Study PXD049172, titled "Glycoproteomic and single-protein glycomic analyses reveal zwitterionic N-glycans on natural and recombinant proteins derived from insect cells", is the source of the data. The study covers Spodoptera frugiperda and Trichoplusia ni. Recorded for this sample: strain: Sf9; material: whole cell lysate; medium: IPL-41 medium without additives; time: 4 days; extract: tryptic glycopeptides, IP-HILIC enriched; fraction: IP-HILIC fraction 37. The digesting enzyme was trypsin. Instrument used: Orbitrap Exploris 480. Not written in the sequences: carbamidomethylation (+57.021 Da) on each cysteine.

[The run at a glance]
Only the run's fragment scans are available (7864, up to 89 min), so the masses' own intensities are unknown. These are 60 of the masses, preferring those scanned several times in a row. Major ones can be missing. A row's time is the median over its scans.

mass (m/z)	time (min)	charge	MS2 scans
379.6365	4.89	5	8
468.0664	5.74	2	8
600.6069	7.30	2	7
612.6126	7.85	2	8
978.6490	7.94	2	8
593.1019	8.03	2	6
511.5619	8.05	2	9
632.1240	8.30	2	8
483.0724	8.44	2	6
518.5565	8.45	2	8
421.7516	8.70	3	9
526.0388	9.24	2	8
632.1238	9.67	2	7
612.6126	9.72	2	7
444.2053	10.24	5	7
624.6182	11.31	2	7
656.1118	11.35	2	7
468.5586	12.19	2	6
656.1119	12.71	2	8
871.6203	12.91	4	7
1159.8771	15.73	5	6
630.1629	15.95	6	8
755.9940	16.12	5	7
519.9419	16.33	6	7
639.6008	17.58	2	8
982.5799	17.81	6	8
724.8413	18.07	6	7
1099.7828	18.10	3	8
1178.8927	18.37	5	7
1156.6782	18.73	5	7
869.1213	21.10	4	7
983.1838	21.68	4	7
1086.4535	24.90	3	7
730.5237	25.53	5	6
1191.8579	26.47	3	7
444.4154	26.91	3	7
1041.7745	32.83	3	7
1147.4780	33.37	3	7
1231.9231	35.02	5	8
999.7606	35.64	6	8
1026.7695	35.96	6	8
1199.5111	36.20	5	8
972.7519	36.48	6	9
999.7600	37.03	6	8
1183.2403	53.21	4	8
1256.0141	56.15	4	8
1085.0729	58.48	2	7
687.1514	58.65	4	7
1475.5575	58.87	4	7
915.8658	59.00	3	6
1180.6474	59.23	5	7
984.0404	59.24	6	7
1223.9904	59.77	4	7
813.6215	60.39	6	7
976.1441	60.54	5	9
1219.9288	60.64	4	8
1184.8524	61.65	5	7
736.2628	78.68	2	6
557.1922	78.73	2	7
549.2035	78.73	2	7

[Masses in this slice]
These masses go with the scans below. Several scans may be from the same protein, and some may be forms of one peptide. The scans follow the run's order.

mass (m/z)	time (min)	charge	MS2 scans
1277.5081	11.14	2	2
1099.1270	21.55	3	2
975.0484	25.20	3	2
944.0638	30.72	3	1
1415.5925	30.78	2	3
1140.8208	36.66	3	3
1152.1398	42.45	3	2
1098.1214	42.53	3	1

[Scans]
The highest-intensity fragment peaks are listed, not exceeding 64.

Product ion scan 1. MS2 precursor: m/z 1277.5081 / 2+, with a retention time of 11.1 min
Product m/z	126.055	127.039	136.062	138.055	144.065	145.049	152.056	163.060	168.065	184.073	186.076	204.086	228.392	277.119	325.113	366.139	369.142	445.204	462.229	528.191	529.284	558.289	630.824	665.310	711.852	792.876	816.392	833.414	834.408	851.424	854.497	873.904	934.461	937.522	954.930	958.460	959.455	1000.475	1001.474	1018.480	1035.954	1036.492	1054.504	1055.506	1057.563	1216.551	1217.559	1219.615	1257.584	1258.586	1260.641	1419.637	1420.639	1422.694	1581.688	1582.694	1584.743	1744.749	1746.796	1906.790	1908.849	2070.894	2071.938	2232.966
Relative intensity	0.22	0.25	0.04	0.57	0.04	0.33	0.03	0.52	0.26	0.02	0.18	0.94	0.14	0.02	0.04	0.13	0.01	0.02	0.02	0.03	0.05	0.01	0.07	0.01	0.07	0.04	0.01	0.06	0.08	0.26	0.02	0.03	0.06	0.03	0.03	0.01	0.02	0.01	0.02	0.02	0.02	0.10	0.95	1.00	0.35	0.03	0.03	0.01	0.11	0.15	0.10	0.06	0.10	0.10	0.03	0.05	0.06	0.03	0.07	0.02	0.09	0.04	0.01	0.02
Putative IDs:
  EFLGN(HexNAc2Hex8)GSK (probable)
Source protein: Heparanase (LOC118262660, A0A2H1VBP0)
Marked peaks:
y5 462.229
b2 277.119
y5-NH3 445.204
y6-NH3 558.289
ox HexNAc fragment 138.055
ox HexNAc fragment 144.065
ox HexNAc-2H2O 168.065
ox HexNAc-H2O 186.076
ox HexNAc 204.086
ox HexHexNAc 366.139
ox Hex2HexNAc 528.191
Y0 851.424
Y1 1054.504
Y2 1257.584
Y3 1419.637
Y4 1581.688
Y1 isotope 1055.506
Y2 isotope 1258.586
Y4 isotope 1582.694

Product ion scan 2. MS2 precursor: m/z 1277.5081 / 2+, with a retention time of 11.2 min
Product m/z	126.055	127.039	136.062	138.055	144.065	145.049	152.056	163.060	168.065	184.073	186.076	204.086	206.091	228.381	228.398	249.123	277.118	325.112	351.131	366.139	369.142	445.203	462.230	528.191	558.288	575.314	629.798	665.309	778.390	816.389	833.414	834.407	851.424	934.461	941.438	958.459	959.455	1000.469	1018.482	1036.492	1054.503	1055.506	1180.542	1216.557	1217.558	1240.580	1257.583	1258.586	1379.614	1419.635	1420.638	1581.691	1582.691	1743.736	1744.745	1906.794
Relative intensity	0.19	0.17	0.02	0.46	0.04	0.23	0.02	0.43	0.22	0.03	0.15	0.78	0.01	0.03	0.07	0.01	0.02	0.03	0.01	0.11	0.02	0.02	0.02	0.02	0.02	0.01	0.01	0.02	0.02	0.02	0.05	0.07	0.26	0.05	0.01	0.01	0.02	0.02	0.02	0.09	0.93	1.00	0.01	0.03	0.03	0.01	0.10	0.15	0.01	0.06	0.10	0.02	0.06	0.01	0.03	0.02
Putative IDs:
  EFLGN(HexNAc2Hex8)GSK (probable)
Source protein: Heparanase (LOC118262660, A0A2H1VBP0)
Marked peaks:
y5 462.230
y6 575.314
b2 277.118
y5-NH3 445.203
y6-NH3 558.288
a2 249.123
ox HexNAc fragment 138.055
ox HexNAc fragment 144.065
ox HexNAc-2H2O 168.065
ox HexNAc-H2O 186.076
ox HexNAc 204.086
ox HexHexNAc 366.139
ox Hex2HexNAc 528.191
Y0 851.424
Y1 1054.503
Y2 1257.583
Y3 1419.635
Y4 1581.691
Y5 1743.736
Y1 isotope 1055.506
Y2 isotope 1258.586

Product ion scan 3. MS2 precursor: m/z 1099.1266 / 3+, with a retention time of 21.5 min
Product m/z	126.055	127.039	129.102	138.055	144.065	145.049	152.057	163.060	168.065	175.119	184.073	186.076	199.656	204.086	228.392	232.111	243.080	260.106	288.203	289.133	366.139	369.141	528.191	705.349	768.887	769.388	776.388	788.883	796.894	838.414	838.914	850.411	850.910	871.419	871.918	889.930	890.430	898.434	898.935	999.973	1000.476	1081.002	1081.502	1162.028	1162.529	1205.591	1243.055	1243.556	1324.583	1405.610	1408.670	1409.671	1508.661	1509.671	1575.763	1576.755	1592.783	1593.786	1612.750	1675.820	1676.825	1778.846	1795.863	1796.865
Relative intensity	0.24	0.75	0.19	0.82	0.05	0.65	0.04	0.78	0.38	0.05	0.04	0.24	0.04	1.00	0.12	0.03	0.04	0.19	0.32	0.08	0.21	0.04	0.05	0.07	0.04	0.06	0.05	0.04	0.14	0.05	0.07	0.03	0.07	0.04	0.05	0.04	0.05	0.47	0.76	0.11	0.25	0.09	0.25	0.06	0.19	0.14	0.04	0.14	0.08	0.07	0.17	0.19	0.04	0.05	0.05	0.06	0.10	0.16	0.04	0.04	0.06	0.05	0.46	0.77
Putative IDs:
  VCKPFAN(HexNAc2Hex8)ASTNDIR (probable)
Source protein: SFRICE_002992 (SFRICE_002992, A0A2H1VNZ5)
Marked peaks:
y1 175.119
y2 288.203
y6 705.349
y7 776.388
y8 890.430
y11 1205.591
b2 260.106
b8-NH3 871.419
a2 232.111
ox HexNAc fragment 138.055
ox HexNAc fragment 144.065
ox HexNAc-2H2O 168.065
ox HexNAc-H2O 186.076
ox HexNAc 204.086
ox HexHexNAc 366.139
ox Hex2HexNAc 528.191
Y0++ 796.894
Y1++ 898.434
Y2++ 999.973
Y3++ 1081.002
Y4++ 1162.028
Y5++ 1243.055
Y0 1592.783
Y1 1795.863
internal CK 289.133
Y1++ isotope 898.935
Y2++ isotope 1000.476
Y0 isotope 1593.786
Y1 isotope 1796.865

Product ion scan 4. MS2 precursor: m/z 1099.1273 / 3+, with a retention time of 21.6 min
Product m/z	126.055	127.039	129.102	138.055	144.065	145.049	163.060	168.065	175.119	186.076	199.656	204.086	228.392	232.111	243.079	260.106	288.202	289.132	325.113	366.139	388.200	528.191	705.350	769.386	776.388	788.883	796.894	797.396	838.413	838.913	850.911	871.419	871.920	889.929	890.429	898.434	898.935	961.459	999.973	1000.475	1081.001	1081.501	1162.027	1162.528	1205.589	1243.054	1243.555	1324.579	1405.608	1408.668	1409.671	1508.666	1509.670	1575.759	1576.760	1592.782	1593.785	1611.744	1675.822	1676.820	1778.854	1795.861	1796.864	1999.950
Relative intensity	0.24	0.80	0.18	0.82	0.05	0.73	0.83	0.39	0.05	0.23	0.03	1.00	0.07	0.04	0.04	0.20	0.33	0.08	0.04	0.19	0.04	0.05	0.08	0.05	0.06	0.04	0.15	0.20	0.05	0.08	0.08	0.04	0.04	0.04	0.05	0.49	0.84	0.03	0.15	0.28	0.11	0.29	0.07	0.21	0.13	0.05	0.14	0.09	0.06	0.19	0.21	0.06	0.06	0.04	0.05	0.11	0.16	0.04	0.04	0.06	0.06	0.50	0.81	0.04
Putative IDs:
  VCKPFAN(HexNAc2Hex8)ASTNDIR (probable)
Source protein: SFRICE_002992 (SFRICE_002992, A0A2H1VNZ5)
Marked peaks:
y1 175.119
y2 288.202
y6 705.350
y7 776.388
y8 890.429
y9 961.459
y11 1205.589
b2 260.106
b3 388.200
b8-NH3 871.419
a2 232.111
ox HexNAc fragment 138.055
ox HexNAc fragment 144.065
ox HexNAc-2H2O 168.065
ox HexNAc-H2O 186.076
ox HexNAc 204.086
ox HexHexNAc 366.139
ox Hex2HexNAc 528.191
Y0++ 796.894
Y1++ 898.434
Y2++ 999.973
Y3++ 1081.001
Y4++ 1162.027
Y5++ 1243.054
Y0 1592.782
Y1 1795.861
internal CK 289.132
Y0++ isotope 797.396
Y1++ isotope 898.935
Y2++ isotope 1000.475
Y5++ isotope 1243.555
Y0 isotope 1593.785
Y1 isotope 1796.864

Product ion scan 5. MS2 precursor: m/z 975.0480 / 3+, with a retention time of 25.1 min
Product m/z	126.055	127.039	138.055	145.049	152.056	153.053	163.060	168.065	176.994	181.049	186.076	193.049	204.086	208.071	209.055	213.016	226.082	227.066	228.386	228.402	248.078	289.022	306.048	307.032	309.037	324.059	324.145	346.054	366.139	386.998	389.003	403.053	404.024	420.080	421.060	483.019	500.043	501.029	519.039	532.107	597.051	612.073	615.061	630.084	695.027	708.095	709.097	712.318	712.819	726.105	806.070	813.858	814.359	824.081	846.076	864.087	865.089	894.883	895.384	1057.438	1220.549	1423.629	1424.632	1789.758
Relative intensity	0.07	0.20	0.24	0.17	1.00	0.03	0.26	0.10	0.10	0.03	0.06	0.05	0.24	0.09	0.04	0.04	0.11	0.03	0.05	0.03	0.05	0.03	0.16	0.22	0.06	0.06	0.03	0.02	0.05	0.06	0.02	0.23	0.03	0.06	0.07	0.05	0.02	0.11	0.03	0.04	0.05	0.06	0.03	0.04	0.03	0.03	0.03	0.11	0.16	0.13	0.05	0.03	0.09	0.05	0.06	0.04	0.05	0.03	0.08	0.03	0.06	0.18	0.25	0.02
Putative IDs: not identified

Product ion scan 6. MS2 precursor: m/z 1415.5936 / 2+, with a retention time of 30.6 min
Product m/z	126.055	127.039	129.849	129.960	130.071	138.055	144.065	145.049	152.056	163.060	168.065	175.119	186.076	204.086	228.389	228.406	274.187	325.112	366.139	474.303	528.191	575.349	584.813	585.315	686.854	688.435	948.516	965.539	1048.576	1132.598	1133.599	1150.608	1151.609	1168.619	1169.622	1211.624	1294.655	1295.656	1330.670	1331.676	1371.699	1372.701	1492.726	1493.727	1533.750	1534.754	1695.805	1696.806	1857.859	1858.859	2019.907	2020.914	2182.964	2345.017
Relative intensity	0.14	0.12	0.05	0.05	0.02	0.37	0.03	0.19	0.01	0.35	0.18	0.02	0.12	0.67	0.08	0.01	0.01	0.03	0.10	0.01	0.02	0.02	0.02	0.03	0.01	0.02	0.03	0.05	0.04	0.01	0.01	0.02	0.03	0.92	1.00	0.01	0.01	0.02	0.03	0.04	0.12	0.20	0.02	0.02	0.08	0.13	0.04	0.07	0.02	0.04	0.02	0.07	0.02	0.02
Putative IDs:
  YN(HexNAc2Hex9)ITTVVR (probable)
Source protein: Heparanase (LOC118262660, A0A2H1VBP0)
Marked peaks:
y1 175.119
y2 274.187
y4 474.303
y5 575.349
y6 688.435
ox HexNAc fragment 138.055
ox HexNAc fragment 144.065
ox HexNAc-2H2O 168.065
ox HexNAc-H2O 186.076
ox HexNAc 204.086
ox HexHexNAc 366.139
ox Hex2HexNAc 528.191
Y1++ 584.813
Y0 965.539
Y1 1168.619
Y2 1371.699
Y3 1533.750
Y4 1695.805
Y5 1857.859
Y1++ isotope 585.315
Y1 isotope 1169.622
Y2 isotope 1372.701
Y3 isotope 1534.754
Y4 isotope 1696.806
Y5 isotope 1858.859

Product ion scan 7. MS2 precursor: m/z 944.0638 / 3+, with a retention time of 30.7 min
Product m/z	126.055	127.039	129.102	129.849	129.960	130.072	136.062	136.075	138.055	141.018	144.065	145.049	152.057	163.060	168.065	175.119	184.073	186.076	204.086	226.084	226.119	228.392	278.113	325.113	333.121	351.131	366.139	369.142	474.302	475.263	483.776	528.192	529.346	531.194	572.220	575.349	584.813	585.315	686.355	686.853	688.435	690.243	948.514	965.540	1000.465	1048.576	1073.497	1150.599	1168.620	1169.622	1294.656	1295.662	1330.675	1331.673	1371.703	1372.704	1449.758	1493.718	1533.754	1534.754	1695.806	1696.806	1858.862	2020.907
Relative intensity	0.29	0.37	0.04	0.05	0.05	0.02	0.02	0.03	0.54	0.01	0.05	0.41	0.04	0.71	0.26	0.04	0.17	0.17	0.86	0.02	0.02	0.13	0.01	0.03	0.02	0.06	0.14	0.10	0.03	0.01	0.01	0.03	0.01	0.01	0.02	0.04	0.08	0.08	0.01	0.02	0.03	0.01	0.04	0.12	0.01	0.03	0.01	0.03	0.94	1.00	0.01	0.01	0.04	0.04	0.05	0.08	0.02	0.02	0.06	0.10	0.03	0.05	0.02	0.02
Putative IDs:
  YN(HexNAc2Hex9)ITTVVR (probable)
Source protein: Heparanase (LOC118262660, A0A2H1VBP0)
Marked peaks:
y1 175.119
y4 474.302
y5 575.349
y6 688.435
b2 278.113
ox HexNAc fragment 138.055
ox HexNAc fragment 144.065
ox HexNAc-2H2O 168.065
ox HexNAc-H2O 186.076
ox HexNAc 204.086
ox HexHexNAc 366.139
ox Hex2HexNAc 528.192
Y1++ 584.813
Y2++ 686.355
Y0 965.540
Y1 1168.620
Y2 1371.703
Y3 1533.754
Y4 1695.806
Y immonium 136.075
Y1++ isotope 585.315
Y2++ isotope 686.853
Y1 isotope 1169.622
Y2 isotope 1372.704
Y3 isotope 1534.754
Y4 isotope 1696.806

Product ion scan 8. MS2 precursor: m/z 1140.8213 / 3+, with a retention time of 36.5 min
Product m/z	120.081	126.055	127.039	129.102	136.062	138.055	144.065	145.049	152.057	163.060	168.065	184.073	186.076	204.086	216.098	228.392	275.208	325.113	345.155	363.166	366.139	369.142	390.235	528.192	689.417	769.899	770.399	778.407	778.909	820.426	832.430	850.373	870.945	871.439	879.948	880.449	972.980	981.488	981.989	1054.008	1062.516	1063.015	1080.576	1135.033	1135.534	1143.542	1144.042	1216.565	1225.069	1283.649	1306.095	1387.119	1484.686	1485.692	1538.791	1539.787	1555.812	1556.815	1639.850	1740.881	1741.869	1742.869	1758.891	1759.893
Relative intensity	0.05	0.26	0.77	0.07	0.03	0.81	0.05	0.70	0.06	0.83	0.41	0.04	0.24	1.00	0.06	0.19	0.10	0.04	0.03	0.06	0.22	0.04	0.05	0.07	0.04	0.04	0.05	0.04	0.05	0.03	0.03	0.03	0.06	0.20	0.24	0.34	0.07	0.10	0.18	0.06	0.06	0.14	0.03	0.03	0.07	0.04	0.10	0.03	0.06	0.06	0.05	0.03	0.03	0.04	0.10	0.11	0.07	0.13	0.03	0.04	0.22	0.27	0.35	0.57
Putative IDs:
  QSFIGGN(HexNAc2Hex9)YSLVDKK (probable)
Source protein: Heparanase (LOC118262660, A0A2H1VBP0)
Marked peaks:
y2 275.208
y3 390.235
y6 689.417
y10 1080.576
b2 216.098
b3 363.166
y1-H2O 129.102
b3-H2O 345.155
b8-NH3 850.373
ox HexNAc fragment 138.055
ox HexNAc fragment 144.065
ox HexNAc-2H2O 168.065
ox HexNAc-H2O 186.076
ox HexNAc 204.086
ox HexHexNAc 366.139
ox Hex2HexNAc 528.192
Y0++ 778.407
Y1++ 879.948
Y2++ 981.488
Y3++ 1062.516
Y4++ 1143.542
Y0 1555.812
Y1 1758.891
F immonium 120.081
Y0++ isotope 778.909
Y1++ isotope 880.449
Y2++ isotope 981.989
Y3++ isotope 1063.015
Y4++ isotope 1144.042
Y0 isotope 1556.815
Y1 isotope 1759.893

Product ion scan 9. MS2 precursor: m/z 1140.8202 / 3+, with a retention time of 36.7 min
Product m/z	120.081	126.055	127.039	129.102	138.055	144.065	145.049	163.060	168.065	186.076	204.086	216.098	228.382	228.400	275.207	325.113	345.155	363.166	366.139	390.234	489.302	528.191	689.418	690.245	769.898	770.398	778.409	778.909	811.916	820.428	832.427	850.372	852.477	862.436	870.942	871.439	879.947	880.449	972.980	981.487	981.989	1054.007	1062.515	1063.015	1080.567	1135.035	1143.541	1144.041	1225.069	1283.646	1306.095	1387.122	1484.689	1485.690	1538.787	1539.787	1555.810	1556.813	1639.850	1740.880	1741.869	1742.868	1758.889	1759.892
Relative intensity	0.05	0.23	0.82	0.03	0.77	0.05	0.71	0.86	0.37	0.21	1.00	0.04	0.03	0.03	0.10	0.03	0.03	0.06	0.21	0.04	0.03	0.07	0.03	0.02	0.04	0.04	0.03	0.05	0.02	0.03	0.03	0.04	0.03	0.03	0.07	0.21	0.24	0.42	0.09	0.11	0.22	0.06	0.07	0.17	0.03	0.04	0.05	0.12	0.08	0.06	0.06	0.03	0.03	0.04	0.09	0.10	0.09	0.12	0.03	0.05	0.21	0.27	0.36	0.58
Putative IDs:
  QSFIGGN(HexNAc2Hex9)YSLVDKK (probable)
Source protein: Heparanase (LOC118262660, A0A2H1VBP0)
Marked peaks:
y2 275.207
y3 390.234
y4 489.302
y6 689.418
y7 852.477
y10 1080.567
b2 216.098
b3 363.166
y1-H2O 129.102
b3-H2O 345.155
b8-NH3 850.372
ox HexNAc fragment 138.055
ox HexNAc fragment 144.065
ox HexNAc-2H2O 168.065
ox HexNAc-H2O 186.076
ox HexNAc 204.086
ox HexHexNAc 366.139
ox Hex2HexNAc 528.191
Y0++ 778.409
Y1++ 879.947
Y2++ 981.487
Y3++ 1062.515
Y4++ 1143.541
Y0 1555.810
Y1 1758.889
F immonium 120.081
Y0++ isotope 778.909
Y1++ isotope 880.449
Y2++ isotope 981.989
Y3++ isotope 1063.015
Y4++ isotope 1144.041
Y0 isotope 1556.813
Y1 isotope 1759.892

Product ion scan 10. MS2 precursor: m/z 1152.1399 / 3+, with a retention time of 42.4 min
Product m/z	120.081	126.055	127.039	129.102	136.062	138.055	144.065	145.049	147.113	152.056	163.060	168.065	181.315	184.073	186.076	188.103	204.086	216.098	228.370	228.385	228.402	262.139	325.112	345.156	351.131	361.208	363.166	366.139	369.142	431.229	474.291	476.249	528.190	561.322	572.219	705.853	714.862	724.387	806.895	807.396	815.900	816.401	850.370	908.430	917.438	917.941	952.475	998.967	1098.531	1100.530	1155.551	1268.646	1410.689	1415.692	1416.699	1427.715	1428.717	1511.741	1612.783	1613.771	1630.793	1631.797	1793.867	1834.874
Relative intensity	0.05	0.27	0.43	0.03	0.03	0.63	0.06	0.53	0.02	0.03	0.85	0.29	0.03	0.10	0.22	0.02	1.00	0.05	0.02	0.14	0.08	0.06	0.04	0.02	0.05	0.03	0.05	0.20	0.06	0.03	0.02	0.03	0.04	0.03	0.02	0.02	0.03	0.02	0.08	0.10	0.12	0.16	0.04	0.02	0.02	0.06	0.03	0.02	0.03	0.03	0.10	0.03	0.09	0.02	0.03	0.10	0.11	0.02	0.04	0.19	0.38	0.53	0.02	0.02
Putative IDs:
  QSFIGGN(HexNAc2Hex10)YSLVDK (probable)
Source protein: Heparanase (LOC118262660, A0A2H1VBP0)
Marked peaks:
y1 147.113
y2 262.139
y3 361.208
y4 474.291
y5 561.322
y6 724.387
y9 952.475
b2 216.098
b3 363.166
b4 476.249
y1-H2O 129.102
b3-H2O 345.156
b8-NH3 850.370
a2 188.103
ox HexNAc fragment 138.055
ox HexNAc fragment 144.065
ox HexNAc-2H2O 168.065
ox HexNAc-H2O 186.076
ox HexNAc 204.086
ox HexHexNAc 366.139
ox Hex2HexNAc 528.190
Y1++ 815.900
Y2++ 917.438
Y0 1427.715
Y1 1630.793
F immonium 120.081
Y1++ isotope 816.401
Y0 isotope 1428.717
Y1 isotope 1631.797

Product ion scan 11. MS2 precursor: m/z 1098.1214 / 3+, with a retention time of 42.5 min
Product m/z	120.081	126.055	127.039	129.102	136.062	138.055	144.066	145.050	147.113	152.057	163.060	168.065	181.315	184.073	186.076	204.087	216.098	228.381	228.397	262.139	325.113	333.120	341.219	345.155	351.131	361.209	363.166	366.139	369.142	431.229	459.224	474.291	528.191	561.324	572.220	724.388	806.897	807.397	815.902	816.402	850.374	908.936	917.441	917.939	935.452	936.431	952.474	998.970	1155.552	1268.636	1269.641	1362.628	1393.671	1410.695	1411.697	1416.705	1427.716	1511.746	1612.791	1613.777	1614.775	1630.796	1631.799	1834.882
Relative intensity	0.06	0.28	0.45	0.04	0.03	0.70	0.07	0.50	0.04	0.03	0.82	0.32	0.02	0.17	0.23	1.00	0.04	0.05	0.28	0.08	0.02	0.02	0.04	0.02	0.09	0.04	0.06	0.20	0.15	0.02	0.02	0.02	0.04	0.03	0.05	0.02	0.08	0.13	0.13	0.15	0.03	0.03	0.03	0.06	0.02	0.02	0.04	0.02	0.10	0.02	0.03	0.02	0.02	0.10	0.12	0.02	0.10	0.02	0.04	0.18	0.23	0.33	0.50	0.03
Putative IDs:
  QSFIGGN(HexNAc2Hex9)YSLVDK (probable)
Source protein: Heparanase (LOC118262660, A0A2H1VBP0)
Marked peaks:
y1 147.113
y2 262.139
y3 361.209
y4 474.291
y5 561.324
y6 724.388
y9 952.474
b2 216.098
b3 363.166
y1-H2O 129.102
y9-NH3 935.452
b3-H2O 345.155
b4-NH3 459.224
b8-NH3 850.374
ox HexNAc fragment 138.055
ox HexNAc fragment 144.066
ox HexNAc-2H2O 168.065
ox HexNAc-H2O 186.076
ox HexNAc 204.087
ox HexHexNAc 366.139
ox Hex2HexNAc 528.191
Y1++ 815.902
Y2++ 917.441
Y0 1427.716
Y1 1630.796
F immonium 120.081
Y1++ isotope 816.402
Y2++ isotope 917.939
Y1 isotope 1631.799

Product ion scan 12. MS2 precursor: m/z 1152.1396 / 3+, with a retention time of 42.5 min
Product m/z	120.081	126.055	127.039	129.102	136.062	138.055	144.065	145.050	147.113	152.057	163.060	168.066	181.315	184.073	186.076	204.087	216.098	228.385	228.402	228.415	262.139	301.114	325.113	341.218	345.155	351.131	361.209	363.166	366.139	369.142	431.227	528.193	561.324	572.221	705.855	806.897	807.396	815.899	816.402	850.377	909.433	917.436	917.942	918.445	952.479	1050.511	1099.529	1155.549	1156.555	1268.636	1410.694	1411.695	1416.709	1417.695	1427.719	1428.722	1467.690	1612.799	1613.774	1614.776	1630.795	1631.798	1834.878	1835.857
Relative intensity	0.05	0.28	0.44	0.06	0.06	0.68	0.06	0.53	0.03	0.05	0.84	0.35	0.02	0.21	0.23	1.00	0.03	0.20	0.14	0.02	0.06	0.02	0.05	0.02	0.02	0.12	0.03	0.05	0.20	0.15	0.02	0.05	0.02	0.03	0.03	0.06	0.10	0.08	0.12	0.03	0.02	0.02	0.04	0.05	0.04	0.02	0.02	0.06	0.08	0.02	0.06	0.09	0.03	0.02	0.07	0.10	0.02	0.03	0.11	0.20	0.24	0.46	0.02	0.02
Putative IDs:
  QSFIGGNYSLVDK, glycosylated (about 2027 Da of glycan, composition uncertain) (probable)
Source protein: Heparanase (LOC118262660, A0A2H1VBP0)
Marked peaks:
y1 147.113
y2 262.139
y3 361.209
y5 561.324
y9 952.479
b2 216.098
b3 363.166
y1-H2O 129.102
b3-H2O 345.155
b8-NH3 850.377
ox HexNAc fragment 138.055
ox HexNAc fragment 144.065
ox HexNAc-2H2O 168.066
ox HexNAc-H2O 186.076
ox HexNAc 204.087
ox HexHexNAc 366.139
ox Hex2HexNAc 528.193
Y1++ 815.899
Y2++ 917.436
Y0 1427.719
Y1 1630.795
F immonium 120.081
Y1++ isotope 816.402
Y2++ isotope 917.942
Y2++ 2nd isotope 918.445
Y0 isotope 1428.722
Y1 isotope 1631.798

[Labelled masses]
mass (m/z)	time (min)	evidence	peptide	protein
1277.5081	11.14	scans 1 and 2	EFLGN(HexNAc2Hex8)GSK	Heparanase (A0A2H1VBP0)
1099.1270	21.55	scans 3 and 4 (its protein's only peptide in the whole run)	VCKPFAN(HexNAc2Hex8)ASTNDIR	SFRICE_002992 (A0A2H1VNZ5) (rests on one peptide)
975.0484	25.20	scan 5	unknown	-
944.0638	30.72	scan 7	YN(HexNAc2Hex9)ITTVVR	Heparanase (A0A2H1VBP0)
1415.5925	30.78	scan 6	YN(HexNAc2Hex9)ITTVVR	Heparanase (A0A2H1VBP0)
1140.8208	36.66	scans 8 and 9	QSFIGGN(HexNAc2Hex9)YSLVDKK	Heparanase (A0A2H1VBP0)
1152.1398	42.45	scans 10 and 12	QSFIGGN(HexNAc2Hex10)YSLVDK	Heparanase (A0A2H1VBP0)
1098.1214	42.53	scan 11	QSFIGGN(HexNAc2Hex9)YSLVDK	Heparanase (A0A2H1VBP0)

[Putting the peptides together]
- Scans 1, 2, 6, 7, 8, 9, 10, 11 and 12: 4 peptides of Heparanase (LOC118262660, A0A2H1VBP0). These scans cover residues 257-264 and 350-371 of its 514 residues.